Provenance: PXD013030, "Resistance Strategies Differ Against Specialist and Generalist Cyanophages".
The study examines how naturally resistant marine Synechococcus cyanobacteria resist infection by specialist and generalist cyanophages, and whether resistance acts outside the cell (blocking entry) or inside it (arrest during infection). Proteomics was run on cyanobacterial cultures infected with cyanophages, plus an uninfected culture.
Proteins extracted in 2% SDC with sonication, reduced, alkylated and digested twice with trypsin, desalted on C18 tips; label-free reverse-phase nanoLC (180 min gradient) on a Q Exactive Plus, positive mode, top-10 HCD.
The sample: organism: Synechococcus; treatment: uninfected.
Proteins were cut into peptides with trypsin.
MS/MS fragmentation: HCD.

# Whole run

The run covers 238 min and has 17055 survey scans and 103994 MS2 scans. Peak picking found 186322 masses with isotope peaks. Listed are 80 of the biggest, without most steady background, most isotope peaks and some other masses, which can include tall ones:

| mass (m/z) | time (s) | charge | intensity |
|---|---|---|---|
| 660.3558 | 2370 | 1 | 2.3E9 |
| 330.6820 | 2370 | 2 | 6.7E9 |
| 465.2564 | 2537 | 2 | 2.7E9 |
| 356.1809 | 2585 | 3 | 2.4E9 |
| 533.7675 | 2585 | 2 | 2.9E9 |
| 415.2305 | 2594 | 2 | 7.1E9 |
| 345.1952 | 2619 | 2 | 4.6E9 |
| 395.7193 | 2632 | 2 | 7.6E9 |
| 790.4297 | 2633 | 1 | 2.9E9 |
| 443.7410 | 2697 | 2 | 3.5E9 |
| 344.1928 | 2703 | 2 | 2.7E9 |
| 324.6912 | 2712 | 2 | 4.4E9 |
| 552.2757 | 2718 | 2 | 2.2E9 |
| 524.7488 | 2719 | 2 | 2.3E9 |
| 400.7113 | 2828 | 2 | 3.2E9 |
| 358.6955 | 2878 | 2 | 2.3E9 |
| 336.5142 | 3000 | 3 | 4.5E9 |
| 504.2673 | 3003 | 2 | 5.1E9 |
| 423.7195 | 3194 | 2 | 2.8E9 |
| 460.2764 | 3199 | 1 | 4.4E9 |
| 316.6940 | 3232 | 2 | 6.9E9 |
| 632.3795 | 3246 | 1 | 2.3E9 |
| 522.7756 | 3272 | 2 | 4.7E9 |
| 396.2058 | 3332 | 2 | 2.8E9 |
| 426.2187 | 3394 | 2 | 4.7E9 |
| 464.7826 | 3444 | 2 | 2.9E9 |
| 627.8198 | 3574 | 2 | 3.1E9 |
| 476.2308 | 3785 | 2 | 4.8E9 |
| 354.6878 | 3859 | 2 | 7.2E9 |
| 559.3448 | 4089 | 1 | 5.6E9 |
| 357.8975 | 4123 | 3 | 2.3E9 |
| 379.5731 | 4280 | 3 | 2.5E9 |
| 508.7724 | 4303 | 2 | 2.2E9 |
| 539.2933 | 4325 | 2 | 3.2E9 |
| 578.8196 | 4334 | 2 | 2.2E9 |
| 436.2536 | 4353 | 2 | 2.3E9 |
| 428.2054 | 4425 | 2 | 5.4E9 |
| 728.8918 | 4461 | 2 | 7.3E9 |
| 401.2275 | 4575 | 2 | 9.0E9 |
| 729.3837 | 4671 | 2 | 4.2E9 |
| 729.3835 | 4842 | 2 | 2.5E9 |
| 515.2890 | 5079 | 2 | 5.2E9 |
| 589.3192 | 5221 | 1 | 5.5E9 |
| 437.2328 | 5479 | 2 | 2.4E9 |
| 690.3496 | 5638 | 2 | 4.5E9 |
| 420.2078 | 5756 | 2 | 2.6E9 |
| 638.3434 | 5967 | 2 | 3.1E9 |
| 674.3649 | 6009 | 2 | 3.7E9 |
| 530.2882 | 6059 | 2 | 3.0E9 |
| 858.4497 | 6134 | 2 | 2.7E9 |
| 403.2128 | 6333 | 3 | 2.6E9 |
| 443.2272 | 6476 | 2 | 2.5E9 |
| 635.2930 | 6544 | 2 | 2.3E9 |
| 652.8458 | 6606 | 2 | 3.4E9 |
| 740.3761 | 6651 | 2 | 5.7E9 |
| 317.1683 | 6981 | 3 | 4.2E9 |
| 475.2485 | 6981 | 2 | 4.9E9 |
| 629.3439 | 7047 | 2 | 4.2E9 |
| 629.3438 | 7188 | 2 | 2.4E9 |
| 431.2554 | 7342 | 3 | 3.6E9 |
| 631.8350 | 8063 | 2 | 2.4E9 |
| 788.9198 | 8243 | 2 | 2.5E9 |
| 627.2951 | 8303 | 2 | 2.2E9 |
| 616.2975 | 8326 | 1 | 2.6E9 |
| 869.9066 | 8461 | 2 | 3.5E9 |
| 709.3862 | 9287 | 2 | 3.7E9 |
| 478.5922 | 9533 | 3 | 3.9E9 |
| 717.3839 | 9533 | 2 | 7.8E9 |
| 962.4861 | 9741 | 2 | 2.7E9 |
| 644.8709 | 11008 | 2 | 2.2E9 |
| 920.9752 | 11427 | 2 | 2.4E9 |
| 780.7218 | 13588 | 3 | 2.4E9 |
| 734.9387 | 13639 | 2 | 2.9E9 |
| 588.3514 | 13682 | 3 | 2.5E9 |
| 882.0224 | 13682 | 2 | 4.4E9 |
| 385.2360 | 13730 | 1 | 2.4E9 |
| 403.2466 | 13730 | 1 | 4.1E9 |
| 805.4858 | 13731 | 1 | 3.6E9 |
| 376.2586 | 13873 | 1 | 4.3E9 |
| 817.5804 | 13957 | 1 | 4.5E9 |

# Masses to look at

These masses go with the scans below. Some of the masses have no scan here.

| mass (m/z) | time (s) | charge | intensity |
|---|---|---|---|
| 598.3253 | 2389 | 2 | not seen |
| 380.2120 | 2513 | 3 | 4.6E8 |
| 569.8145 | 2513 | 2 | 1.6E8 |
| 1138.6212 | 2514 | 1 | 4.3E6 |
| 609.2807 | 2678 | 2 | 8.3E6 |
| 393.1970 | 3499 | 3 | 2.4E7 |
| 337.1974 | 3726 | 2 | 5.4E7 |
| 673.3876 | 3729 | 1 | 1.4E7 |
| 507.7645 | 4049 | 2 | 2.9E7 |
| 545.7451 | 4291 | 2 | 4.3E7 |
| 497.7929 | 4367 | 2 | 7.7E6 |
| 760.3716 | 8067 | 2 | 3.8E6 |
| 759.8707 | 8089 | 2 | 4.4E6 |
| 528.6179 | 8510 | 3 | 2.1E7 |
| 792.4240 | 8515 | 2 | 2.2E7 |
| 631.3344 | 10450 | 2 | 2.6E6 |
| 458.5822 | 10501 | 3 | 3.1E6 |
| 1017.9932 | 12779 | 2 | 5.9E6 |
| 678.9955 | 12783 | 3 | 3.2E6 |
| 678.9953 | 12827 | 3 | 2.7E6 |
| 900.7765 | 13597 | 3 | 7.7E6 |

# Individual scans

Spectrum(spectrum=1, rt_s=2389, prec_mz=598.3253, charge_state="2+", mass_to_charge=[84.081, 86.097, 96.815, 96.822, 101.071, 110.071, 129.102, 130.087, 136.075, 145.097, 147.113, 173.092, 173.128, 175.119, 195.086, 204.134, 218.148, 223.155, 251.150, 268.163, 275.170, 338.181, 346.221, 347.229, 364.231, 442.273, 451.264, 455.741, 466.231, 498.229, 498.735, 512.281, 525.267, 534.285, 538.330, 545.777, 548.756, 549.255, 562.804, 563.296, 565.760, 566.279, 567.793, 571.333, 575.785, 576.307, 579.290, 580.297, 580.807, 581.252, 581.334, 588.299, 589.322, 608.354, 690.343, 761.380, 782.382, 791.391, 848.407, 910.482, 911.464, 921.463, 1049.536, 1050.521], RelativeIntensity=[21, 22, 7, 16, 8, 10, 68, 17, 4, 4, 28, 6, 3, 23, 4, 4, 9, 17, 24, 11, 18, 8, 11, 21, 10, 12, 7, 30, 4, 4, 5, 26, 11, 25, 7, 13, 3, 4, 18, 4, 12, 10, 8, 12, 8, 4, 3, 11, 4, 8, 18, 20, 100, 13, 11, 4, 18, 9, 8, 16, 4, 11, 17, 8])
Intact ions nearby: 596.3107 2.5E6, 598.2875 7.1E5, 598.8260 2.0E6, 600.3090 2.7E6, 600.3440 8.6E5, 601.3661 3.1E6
Annotation: 147.113 = y1 +K, 218.148 = y2 +A, 275.170 = y3 +G, 588.299 = y6 +PSE, 782.382 = y7 +H[Carbamidomethyl], 910.482 = y8 +K, 455.741 = y8²⁺, 512.281 = y9²⁺ +I, 562.804 = y10²⁺ +T, 173.092 = b2 +AT, 608.354 = b5 +IKH[Carbamidomethyl], 921.463 = b8 +PSE, 1049.536 = b10 +GA, 525.267 = b10²⁺, 129.102 = y1-H2O, 130.087 = y1-NH3, 268.163 = b3-H2O, 145.097 = a2, 589.322 = precursor-H2O²⁺, 84.081 = imm. K-NH3, 86.097 = imm. L/I, 110.071 = imm. H
What it could be:
- ATIKH[Carbamidomethyl]PSEGAK, 75%

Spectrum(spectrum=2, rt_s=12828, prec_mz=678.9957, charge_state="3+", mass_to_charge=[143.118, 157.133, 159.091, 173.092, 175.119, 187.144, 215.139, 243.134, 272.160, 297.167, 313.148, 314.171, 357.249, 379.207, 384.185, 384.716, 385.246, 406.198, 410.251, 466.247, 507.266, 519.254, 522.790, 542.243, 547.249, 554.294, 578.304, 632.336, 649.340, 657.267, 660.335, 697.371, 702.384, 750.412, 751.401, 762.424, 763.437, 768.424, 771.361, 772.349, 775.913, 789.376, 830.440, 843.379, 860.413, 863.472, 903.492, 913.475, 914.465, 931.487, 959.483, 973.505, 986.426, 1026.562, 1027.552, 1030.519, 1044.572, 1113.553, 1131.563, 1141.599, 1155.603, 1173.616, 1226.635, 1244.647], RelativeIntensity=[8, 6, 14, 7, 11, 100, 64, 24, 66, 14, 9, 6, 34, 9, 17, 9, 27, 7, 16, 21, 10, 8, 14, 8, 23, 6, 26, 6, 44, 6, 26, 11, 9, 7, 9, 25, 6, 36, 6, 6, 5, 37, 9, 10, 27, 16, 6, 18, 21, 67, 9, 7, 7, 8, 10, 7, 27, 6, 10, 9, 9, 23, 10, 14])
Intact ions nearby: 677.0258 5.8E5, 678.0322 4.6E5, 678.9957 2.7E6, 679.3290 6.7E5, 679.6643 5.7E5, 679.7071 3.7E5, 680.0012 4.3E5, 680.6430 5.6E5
Annotation: 175.119 = y1 +R, 379.207 = y3 +GF, 507.266 = y4 +Q, 578.304 = y5 +A, 649.340 = y6 +A, 762.424 = y7 +L, 863.472 = y8 +T, 215.139 = b2 +TL, 542.243 = b5 +DDP, 657.267 = b6 +D, 986.426 = b9 +LTD, 187.144 = a2, 159.091 = imm. W
What it could be:
- TLDDPDLTDWTLAAQGFR, 99%

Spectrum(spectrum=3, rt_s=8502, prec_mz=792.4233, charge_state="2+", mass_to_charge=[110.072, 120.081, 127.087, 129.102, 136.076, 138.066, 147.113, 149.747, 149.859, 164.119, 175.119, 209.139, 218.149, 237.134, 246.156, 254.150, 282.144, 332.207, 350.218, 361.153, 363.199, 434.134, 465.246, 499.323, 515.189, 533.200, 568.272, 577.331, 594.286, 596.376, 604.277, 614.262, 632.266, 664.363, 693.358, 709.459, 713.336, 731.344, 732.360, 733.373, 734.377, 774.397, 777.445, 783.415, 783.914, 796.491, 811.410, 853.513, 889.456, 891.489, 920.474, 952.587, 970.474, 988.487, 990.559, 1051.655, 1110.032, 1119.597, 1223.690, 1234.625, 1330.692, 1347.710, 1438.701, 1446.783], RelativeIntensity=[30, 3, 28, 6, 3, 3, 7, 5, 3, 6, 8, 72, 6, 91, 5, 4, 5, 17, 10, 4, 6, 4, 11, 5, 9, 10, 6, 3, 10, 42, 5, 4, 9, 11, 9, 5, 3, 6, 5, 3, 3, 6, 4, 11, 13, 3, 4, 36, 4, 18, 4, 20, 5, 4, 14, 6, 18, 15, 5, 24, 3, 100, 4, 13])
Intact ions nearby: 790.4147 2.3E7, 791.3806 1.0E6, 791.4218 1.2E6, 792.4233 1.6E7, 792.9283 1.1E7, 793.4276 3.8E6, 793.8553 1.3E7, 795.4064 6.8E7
Annotation: 175.119 = y1 +R, 363.199 = y3 +ST, 577.331 = y5 +TL, 664.363 = y6 +S, 777.445 = y7 +L, 891.489 = y8 +N, 990.559 = y9 +V, 1119.597 = y10 +E, 1234.625 = y11 +D, 1347.710 = y12 +L, 1446.783 = y13 +V, 237.134 = b2 +HV, 350.218 = b3 +L, 465.246 = b4 +D, 594.286 = b5 +E, 693.358 = b6 +V, 920.474 = b8 +NL, 1330.692 = y12-NH3, 332.207 = b3-H2O, 209.139 = a2, 783.415 = precursor-H2O²⁺, 783.914 = precursor-NH3²⁺, 110.072 = imm. H
What it could be:
- HVLDEVNLSTLSTR, 99%

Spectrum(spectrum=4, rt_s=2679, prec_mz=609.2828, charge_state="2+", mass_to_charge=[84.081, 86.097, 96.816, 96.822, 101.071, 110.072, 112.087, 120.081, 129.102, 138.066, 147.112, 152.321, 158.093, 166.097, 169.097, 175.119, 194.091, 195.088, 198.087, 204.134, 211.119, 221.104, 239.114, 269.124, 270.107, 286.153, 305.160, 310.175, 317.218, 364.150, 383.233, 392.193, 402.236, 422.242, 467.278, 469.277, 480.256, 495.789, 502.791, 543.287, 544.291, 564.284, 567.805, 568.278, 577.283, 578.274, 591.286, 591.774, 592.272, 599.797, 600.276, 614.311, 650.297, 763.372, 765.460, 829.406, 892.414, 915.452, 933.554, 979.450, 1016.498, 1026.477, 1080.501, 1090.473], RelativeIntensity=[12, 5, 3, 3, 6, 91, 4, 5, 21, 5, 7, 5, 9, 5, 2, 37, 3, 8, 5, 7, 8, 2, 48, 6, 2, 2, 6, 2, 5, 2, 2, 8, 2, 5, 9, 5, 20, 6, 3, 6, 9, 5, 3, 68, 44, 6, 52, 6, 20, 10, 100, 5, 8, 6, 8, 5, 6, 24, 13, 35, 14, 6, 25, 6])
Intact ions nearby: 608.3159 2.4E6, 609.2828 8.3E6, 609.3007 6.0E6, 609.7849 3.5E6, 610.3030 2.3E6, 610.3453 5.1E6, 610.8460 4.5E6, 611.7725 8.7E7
Annotation: 175.119 = y1 +R, 650.297 = y5, 763.372 = y6 +I, 892.414 = y7 +E, 979.450 = y8 +S, 1080.501 = y9 +T, 239.114 = b2 +HT, 568.278 = b5 +SEI, 158.093 = y1-NH3, 915.452 = y8-CH4SO, 1016.498 = y9-CH4SO, 221.104 = b2-H2O, 211.119 = a2, 577.283 = precursor-CH4SO²⁺, 600.276 = precursor-H2O²⁺, 86.097 = imm. L/I, 101.071 = imm. Q, 110.072 = imm. H, 112.087 = imm. R-NH3
What it could be:
- HTSEIEQM[Oxidation]AR, 99%

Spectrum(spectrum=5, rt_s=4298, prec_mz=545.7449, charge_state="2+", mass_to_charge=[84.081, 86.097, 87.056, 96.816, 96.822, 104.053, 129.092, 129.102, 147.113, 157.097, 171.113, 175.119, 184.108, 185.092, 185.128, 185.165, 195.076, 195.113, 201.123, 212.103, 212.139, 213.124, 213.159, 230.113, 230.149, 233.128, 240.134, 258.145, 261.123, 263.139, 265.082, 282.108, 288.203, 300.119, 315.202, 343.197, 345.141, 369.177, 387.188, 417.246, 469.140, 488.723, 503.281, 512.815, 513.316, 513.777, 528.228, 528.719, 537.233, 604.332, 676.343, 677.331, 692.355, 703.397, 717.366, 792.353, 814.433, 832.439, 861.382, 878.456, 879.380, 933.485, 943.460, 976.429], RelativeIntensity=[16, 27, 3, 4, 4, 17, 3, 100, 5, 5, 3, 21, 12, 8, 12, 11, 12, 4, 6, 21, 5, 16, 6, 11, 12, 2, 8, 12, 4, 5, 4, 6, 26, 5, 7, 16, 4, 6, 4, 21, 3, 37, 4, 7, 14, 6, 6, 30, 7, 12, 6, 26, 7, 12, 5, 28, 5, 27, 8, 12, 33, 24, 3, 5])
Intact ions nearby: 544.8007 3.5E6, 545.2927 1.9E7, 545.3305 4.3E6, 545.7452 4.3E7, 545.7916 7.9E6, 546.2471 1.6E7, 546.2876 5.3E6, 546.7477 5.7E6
Annotation: 175.119 = y1 +R, 288.203 = y2 +I, 417.246 = y3 +E, 677.331 = y5 +ME, 792.353 = y6 +D, 879.380 = y7 +S, 976.429 = y8 +P, 488.723 = y8²⁺, 212.103 = b2 +NP, 861.382 = y7-H2O, 195.076 = b2-NH3, 282.108 = b3-NH3, 87.056 = a1, 184.108 = a2, 537.233 = precursor-NH3²⁺, 300.119 = internal PSD, 86.097 = imm. L/I, 104.053 = imm. M
What it could be:
- NPSDMEEIR, 99%

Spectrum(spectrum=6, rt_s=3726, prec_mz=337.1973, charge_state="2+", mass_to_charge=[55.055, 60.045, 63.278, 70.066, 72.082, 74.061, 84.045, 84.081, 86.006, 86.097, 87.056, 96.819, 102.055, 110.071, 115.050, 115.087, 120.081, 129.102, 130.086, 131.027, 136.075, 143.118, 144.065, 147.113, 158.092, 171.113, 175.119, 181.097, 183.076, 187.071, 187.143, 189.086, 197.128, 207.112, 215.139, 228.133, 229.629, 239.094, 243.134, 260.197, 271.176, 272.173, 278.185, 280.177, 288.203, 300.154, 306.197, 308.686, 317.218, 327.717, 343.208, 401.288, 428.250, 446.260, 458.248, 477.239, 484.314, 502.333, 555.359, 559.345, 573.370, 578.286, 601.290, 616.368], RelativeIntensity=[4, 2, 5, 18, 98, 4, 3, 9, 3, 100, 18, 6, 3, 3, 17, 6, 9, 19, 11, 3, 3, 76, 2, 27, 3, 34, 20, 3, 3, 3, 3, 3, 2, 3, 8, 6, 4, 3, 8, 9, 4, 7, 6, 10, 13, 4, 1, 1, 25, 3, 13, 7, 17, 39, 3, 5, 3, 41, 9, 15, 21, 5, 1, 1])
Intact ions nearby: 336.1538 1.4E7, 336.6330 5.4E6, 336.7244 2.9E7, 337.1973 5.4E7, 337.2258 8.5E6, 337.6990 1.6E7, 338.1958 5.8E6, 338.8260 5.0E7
Annotation: 147.113 = y1 +K, 260.197 = y2 +L, 317.218 = y3 +G, 446.260 = y4 +E, 559.345 = y5 +L, 280.177 = y5²⁺, 616.368 = y6 +G, 308.686 = y6²⁺, 115.050 = b2 +GG, 228.133 = b3 +L, 129.102 = y1-H2O, 130.086 = y1-NH3, 428.250 = y4-H2O, 87.056 = a2, 300.154 = internal GLE, 84.045 = imm. E-H2O, 84.081 = imm. K-NH3, 86.097 = imm. L/I, 102.055 = imm. E
What it could be:
- GGLEGLK, 99%

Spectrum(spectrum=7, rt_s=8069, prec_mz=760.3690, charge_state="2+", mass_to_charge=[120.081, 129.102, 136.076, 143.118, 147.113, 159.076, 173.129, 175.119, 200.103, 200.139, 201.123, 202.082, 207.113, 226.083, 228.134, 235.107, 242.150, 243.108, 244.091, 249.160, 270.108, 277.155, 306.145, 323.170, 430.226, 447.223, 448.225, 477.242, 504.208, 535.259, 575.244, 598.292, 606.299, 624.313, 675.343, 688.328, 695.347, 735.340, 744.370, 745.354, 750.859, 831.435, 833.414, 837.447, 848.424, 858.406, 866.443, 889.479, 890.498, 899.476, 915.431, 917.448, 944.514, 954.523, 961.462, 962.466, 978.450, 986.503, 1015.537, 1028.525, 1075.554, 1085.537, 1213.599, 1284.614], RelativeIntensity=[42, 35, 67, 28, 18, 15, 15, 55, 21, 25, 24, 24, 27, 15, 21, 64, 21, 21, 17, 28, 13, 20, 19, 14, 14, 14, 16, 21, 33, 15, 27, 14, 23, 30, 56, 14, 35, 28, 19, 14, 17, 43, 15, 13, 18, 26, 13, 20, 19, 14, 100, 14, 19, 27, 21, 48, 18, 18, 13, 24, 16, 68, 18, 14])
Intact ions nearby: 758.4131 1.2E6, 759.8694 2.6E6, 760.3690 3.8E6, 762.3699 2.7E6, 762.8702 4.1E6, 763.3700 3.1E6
Annotation: 175.119 = y1 +R, 477.242 = y4 +SSQ, 624.313 = y5 +F, 695.347 = y6 +A, 858.406 = y7 +Y, 915.431 = y8 +G, 1028.525 = y9 +L, 1085.537 = y10 +G, 1213.599 = y11 +Q, 235.107 = b2 +YA, 306.145 = b3 +A, 606.299 = y5-H2O, 598.292 = y11-H2O²⁺, 207.113 = a2, 750.859 = precursor-H2O²⁺, 200.103 = internal AQ, 228.134 = internal GLG, 120.081 = imm. F, 136.076 = imm. Y
What it could be:
- YAAQGLGYAFSSQR with an M+1 precursor, 99%

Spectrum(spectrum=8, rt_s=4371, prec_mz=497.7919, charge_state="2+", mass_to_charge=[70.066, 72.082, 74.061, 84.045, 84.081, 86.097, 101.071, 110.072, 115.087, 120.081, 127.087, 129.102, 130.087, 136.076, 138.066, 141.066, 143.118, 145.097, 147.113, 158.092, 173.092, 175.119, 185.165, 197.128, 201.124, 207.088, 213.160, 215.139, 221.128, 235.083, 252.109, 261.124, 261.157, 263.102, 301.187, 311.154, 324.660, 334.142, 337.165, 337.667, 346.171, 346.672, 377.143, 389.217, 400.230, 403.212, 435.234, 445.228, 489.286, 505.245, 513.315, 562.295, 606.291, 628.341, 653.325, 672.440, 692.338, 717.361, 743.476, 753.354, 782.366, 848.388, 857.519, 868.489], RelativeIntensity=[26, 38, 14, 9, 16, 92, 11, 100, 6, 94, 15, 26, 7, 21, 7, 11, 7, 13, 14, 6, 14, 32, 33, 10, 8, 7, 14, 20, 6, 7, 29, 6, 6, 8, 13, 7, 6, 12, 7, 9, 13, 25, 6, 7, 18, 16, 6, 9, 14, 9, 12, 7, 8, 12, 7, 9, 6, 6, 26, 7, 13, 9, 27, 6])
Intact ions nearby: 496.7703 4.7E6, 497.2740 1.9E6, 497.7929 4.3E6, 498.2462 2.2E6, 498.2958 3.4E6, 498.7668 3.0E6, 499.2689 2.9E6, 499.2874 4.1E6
Annotation: 175.119 = y1 +R, 672.440 = y6, 743.476 = y7 +A, 857.519 = y8 +N, 252.109 = b2 +HN, 158.092 = y1-NH3, 235.083 = b2-NH3, 72.082 = imm. V, 74.061 = imm. T, 86.097 = imm. L/I, 110.072 = imm. H
What it could be:
- HNATVLALR, 99%

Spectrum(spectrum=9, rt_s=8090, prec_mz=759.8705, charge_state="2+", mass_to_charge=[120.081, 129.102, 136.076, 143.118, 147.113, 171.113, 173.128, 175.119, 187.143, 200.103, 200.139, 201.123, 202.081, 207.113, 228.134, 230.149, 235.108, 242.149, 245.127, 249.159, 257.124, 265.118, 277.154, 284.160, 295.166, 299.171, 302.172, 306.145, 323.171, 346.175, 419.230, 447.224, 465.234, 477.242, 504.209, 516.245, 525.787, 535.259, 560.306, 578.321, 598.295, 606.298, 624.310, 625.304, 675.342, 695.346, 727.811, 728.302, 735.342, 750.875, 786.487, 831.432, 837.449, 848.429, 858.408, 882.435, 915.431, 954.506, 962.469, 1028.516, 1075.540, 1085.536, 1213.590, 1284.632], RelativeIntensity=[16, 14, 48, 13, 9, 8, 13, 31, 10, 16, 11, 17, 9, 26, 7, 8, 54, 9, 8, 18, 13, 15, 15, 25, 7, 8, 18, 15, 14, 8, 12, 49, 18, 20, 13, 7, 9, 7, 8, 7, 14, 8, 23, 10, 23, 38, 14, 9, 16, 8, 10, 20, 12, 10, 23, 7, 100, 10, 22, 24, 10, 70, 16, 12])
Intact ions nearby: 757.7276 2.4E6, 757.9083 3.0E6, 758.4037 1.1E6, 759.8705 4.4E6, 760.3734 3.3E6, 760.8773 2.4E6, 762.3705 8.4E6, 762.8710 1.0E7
Annotation: 175.119 = y1 +R, 477.242 = y4 +SSQ, 624.310 = y5 +F, 695.346 = y6 +A, 858.408 = y7 +Y, 915.431 = y8 +G, 1028.516 = y9 +L, 1085.536 = y10 +G, 1213.590 = y11 +Q, 1284.632 = y12 +A, 235.108 = b2 +YA, 306.145 = b3 +A, 606.298 = y5-H2O, 598.295 = y11-H2O²⁺, 207.113 = a2, 143.118 = internal GL-CO, 171.113 = internal GL, 200.103 = internal AQ, 228.134 = internal GLG, 257.124 = internal AQG, 299.171 = internal QGL, 120.081 = imm. F, 136.076 = imm. Y
What it could be:
- YAAQGLGYAFSSQR, 99%

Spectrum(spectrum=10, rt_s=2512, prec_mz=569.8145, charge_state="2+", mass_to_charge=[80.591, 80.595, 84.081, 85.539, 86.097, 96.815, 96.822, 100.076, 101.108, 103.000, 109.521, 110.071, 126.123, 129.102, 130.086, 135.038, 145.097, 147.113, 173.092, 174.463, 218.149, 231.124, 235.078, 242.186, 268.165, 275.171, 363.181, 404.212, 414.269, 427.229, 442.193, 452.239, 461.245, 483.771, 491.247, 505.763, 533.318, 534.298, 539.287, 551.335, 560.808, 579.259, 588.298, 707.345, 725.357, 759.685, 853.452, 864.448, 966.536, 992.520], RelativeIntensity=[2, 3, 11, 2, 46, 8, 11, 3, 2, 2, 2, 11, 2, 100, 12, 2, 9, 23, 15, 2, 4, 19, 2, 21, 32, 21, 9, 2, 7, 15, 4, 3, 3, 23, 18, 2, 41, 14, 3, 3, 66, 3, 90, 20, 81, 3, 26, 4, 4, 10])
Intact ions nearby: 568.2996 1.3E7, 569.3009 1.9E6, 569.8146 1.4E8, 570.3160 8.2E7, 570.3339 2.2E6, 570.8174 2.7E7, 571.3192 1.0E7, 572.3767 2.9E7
Annotation: 147.113 = y1 +K, 218.149 = y2 +A, 275.171 = y3 +G, 404.212 = y4 +E, 491.247 = y5 +S, 588.298 = y6 +P, 725.357 = y7 +H, 363.181 = y7²⁺, 853.452 = y8 +K, 427.229 = y8²⁺, 966.536 = y9 +I, 483.771 = y9²⁺, 534.298 = y10²⁺ +T, 173.092 = b2 +AT, 414.269 = b4 +IK, 551.335 = b5 +H, 864.448 = b8 +PSE, 461.245 = b9²⁺ +G, 992.520 = b10 +A, 129.102 = y1-H2O, 130.086 = y1-NH3, 707.345 = y7-H2O, 268.165 = b3-H2O, 533.318 = b5-H2O, 452.239 = b9-H2O²⁺, 145.097 = a2, 560.808 = precursor-H2O²⁺, 242.186 = internal IK, 442.193 = internal PSEGA, 84.081 = imm. K-NH3, 86.097 = imm. L/I, 101.108 = imm. K, 110.071 = imm. H
What it could be:
- ATIKHPSEGAK, 99%

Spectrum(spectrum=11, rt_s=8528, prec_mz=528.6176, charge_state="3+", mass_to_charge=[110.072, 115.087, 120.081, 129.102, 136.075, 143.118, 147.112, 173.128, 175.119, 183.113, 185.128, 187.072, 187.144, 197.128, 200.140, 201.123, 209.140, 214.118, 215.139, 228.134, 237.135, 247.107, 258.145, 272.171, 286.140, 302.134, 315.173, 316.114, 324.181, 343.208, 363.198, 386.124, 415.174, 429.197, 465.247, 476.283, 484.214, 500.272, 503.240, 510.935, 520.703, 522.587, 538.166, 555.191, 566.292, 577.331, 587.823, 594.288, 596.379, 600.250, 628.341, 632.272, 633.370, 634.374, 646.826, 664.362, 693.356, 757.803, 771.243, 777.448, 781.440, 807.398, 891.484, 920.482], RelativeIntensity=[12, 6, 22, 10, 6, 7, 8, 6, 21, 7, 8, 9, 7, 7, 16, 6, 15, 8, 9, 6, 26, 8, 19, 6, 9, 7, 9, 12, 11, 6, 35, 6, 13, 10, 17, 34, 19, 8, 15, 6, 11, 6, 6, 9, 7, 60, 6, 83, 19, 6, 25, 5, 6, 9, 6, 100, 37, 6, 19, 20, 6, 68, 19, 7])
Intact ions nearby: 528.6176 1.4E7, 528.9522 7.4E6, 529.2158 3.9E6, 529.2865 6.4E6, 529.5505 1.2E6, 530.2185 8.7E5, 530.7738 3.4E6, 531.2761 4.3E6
The same neutral mass as scan 3, in a different charge state and at about the same time. Recurring here: that scan's b6, b8, y1, y3, y5, y6, y7 and y8.
Annotation: 175.119 = y1 +R, 363.198 = y3 +ST, 476.283 = y4 +L, 577.331 = y5 +T, 664.362 = y6 +S, 777.448 = y7 +L, 891.484 = y8 +N, 237.135 = b2 +HV, 465.247 = b4 +LD, 594.288 = b5 +E, 693.356 = b6 +V, 807.398 = b7 +N, 920.482 = b8 +L, 209.140 = a2, 566.292 = a5, 173.128 = internal LS-CO, 183.113 = internal LS-H2O, 187.144 = internal TL-CO, 197.128 = internal TL-H2O, 200.140 = internal NL-CO, 201.123 = internal LS, 214.118 = internal VN, 215.139 = internal TL, 228.134 = internal NL, 110.072 = imm. H
What it could be:
- HVLDEVNLSTLSTR, 99%

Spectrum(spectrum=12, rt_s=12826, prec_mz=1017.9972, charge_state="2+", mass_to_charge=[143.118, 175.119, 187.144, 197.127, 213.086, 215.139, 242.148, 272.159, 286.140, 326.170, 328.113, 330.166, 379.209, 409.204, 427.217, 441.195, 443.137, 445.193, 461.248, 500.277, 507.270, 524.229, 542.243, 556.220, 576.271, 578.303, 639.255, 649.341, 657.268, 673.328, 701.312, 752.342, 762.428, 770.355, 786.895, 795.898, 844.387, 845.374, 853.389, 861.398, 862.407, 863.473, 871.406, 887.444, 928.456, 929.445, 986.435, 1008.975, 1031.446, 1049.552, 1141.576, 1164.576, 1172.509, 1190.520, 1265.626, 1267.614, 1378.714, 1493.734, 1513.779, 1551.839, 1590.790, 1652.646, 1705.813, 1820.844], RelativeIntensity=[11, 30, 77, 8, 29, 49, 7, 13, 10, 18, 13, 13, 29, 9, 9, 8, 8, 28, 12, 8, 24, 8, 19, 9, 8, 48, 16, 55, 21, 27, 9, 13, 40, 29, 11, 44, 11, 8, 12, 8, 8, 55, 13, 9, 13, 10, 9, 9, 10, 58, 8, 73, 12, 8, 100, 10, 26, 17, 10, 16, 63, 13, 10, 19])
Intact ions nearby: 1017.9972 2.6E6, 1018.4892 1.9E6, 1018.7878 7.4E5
Same neutral mass as scan 2, at another charge and at about the same time. Recurring here: that scan's b9, y1, y3, y4, y5, y6, y7 and y8.
Annotation: 175.119 = y1 +R, 379.209 = y3 +GF, 507.270 = y4 +Q, 578.303 = y5 +A, 649.341 = y6 +A, 762.428 = y7 +L, 863.473 = y8 +T, 1049.552 = y9 +W, 1164.576 = y10 +D, 1265.626 = y11 +T, 1378.714 = y12 +L, 1493.734 = y13 +D, 1590.790 = y14 +P, 795.898 = y14²⁺, 1705.813 = y15 +D, 1820.844 = y16 +D, 215.139 = b2 +TL, 330.166 = b3 +D, 445.193 = b4 +D, 542.243 = b5 +P, 657.268 = b6 +D, 770.355 = b7 +L, 871.406 = b8 +T, 986.435 = b9 +D, 1172.509 = b10 +W, 786.895 = y14-H2O²⁺, 197.127 = b2-H2O, 752.342 = b7-H2O, 853.389 = b8-H2O, 187.144 = a2, 213.086 = internal DP, 326.170 = internal PDL, 328.113 = internal DDP, 427.217 = internal PDLT, 441.195 = internal LDDP
What it could be:
- TLDDPDLTDWTLAAQGFR, 90%

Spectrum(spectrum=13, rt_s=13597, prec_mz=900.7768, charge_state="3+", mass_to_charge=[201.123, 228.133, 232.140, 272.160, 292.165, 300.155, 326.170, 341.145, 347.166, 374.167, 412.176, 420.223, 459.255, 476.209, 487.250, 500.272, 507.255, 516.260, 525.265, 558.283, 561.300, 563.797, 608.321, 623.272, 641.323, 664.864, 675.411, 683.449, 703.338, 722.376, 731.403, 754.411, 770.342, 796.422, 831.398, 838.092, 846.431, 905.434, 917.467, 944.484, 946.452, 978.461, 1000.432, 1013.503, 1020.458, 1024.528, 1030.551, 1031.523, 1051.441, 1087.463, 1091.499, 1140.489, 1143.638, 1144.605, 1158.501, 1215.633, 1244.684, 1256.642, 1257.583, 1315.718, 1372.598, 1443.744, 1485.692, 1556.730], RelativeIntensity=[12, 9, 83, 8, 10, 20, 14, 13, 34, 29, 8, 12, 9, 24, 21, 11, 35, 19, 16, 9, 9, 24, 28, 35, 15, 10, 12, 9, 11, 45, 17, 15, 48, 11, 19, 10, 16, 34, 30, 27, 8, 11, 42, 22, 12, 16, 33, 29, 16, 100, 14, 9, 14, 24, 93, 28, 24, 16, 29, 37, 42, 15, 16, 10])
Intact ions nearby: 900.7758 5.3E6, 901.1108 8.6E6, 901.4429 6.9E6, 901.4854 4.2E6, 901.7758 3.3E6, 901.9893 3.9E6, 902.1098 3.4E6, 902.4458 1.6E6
Annotation: 232.140 = y2 +GR, 347.166 = y3 +N[Deamidated], 476.209 = y4 +E, 623.272 = y5 +F, 770.342 = y6 +F, 1000.432 = y8 +TE, 1087.463 = y9 +S, 1158.501 = y10 +A, 1257.583 = y11 +V, 1372.598 = y12 +D, 1485.692 = y13 +L, 1556.730 = y14 +A, 420.223 = b4, 703.338 = b7 +PGE, 831.398 = b8 +Q, 944.484 = b9 +I, 1031.523 = b10 +S, 516.260 = b10²⁺, 1144.605 = b11 +L, 1215.633 = b12 +A, 608.321 = b12²⁺, 664.864 = b13²⁺ +L, 1443.744 = b14 +D, 722.376 = b14²⁺, 1140.489 = y10-H2O, 1013.503 = b10-H2O, 507.255 = b10-H2O²⁺, 563.797 = b11-H2O²⁺, 201.123 = internal IS, 272.160 = internal SLA, 292.165 = internal YK, 300.155 = internal ALD, 525.265 = internal PGEQI
What it could be:
- AGYKPGEQISLALDVASTEFFEN[Deamidated]GR, 99%

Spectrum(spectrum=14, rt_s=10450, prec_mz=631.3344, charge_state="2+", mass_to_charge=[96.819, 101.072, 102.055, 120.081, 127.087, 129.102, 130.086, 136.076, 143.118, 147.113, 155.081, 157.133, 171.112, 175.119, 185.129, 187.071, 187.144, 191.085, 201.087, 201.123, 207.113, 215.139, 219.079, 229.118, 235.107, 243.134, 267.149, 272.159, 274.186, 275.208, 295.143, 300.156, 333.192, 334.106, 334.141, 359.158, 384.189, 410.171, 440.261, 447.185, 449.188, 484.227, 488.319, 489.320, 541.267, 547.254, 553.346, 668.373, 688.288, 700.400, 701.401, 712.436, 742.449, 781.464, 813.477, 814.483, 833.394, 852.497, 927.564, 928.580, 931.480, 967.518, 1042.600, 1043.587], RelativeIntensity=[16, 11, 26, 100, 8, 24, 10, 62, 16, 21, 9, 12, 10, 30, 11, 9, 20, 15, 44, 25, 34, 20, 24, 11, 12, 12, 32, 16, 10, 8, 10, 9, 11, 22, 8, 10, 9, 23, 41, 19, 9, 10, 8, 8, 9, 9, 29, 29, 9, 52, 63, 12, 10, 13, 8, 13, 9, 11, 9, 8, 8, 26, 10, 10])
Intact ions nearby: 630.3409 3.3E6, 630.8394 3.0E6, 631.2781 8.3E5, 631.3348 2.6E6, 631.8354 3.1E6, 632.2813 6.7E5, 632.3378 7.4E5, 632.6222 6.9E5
Annotation: 175.119 = y1 +R, 440.261 = y4 +PPA, 553.346 = y5 +L, 668.373 = y6 +D, 781.464 = y7 +L, 852.497 = y8 +A, 967.518 = y9 +D, 295.143 = b2 +FF, 410.171 = b3 +D, 267.149 = a2, 300.156 = internal DAL, 334.141 = internal FDA, 120.081 = imm. F
What it could be:
- FFDALDLPPAR, 99%
Apparently also in the isolation window: M[Oxidation]ADLIPDLISR/2 at m/z 630.34, with 219.079 = b2, 334.106 = b3, 488.319 = y4, 700.400 = y6, 813.477 = y7

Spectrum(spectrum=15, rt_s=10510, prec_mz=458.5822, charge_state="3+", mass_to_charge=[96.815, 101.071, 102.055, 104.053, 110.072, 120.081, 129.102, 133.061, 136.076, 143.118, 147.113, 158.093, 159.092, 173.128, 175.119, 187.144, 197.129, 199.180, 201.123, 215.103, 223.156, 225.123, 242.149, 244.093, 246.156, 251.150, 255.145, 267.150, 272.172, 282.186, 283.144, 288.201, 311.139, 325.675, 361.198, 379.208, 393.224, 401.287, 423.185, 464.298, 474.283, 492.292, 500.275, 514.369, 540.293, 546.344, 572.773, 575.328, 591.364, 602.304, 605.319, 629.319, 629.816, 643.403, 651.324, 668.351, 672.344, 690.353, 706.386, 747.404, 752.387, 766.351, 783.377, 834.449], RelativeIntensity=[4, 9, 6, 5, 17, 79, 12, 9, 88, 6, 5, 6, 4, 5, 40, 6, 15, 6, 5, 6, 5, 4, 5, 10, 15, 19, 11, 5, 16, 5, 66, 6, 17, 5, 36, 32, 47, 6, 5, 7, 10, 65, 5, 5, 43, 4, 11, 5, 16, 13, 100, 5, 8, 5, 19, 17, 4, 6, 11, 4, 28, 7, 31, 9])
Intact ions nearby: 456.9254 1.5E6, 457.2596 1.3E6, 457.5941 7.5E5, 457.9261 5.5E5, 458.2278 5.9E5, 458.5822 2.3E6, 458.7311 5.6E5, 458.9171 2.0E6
Annotation: 175.119 = y1 +R, 246.156 = y2 +A, 393.224 = y3 +F, 540.293 = y4 +F, 668.351 = y5 +Q, 783.377 = y6 +D, 251.150 = b2 +HL, 379.208 = b3 +Q, 492.292 = b4 +L, 591.364 = b5 +V, 706.386 = b6 +D, 834.449 = b7 +Q, 158.093 = y1-NH3, 651.324 = y5-NH3, 766.351 = y6-NH3, 361.198 = b3-H2O, 474.283 = b4-H2O, 223.156 = a2, 464.298 = a4, 215.103 = internal VD, 242.149 = internal LQ, 244.093 = internal DQ, 101.071 = imm. Q, 110.072 = imm. H, 120.081 = imm. F
What it could be:
- HLQLVDQFFAR, 99%

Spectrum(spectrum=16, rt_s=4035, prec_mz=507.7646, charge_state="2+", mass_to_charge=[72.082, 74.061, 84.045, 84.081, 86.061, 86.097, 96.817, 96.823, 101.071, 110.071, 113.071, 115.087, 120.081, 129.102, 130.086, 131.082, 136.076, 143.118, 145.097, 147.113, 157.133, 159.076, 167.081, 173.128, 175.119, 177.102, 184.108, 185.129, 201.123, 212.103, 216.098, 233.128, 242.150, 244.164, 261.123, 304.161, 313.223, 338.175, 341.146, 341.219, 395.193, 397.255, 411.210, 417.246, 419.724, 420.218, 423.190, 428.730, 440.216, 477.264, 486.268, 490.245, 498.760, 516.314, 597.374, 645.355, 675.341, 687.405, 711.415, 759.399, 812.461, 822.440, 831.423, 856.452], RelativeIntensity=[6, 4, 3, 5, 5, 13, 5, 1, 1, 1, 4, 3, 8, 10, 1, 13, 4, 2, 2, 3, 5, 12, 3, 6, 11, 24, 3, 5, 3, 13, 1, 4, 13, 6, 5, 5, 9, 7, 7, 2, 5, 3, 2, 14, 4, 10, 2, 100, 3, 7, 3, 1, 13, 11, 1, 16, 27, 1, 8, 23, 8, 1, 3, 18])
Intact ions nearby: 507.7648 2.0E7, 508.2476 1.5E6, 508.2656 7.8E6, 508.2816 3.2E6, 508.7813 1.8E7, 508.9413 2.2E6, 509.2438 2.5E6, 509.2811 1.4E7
Annotation: 175.119 = y1 +R, 304.161 = y2 +E, 417.246 = y3 +L, 516.314 = y4 +V, 645.355 = y5 +E, 759.399 = y6 +N, 856.452 = y7 +P, 428.730 = y7²⁺, 159.076 = b2 +GT, 419.724 = y7-H2O²⁺, 420.218 = y7-NH3²⁺, 131.082 = a2, 498.760 = precursor-H2O²⁺, 184.108 = internal PN-CO, 212.103 = internal PN, 341.146 = internal PNE, 440.216 = internal PNEV, 72.082 = imm. V, 74.061 = imm. T, 84.045 = imm. E-H2O, 86.097 = imm. L/I
What it could be:
- GTPNEVLER, 99%

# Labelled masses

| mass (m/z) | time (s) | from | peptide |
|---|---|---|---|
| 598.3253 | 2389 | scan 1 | ATIKH[Carbamidomethyl]PSEGAK (uncertain) |
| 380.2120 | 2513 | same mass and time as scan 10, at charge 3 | ATIKHPSEGAK |
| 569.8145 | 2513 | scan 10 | ATIKHPSEGAK |
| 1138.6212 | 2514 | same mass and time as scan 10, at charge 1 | ATIKHPSEGAK |
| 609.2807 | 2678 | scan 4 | HTSEIEQM[Oxidation]AR |
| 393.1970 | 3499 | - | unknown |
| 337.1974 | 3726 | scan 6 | GGLEGLK |
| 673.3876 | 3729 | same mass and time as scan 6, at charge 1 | GGLEGLK |
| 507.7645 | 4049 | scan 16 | GTPNEVLER |
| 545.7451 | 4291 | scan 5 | NPSDMEEIR |
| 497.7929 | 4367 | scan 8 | HNATVLALR |
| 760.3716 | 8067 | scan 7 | YAAQGLGYAFSSQR with an M+1 precursor |
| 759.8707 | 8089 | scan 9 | YAAQGLGYAFSSQR |
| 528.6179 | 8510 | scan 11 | HVLDEVNLSTLSTR |
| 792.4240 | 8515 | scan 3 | HVLDEVNLSTLSTR |
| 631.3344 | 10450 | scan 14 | FFDALDLPPAR |
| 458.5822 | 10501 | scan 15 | HLQLVDQFFAR |
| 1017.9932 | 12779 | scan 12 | TLDDPDLTDWTLAAQGFR |
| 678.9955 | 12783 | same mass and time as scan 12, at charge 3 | TLDDPDLTDWTLAAQGFR |
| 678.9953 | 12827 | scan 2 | TLDDPDLTDWTLAAQGFR |
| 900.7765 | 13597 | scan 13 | AGYKPGEQISLALDVASTEFFEN[Deamidated]GR |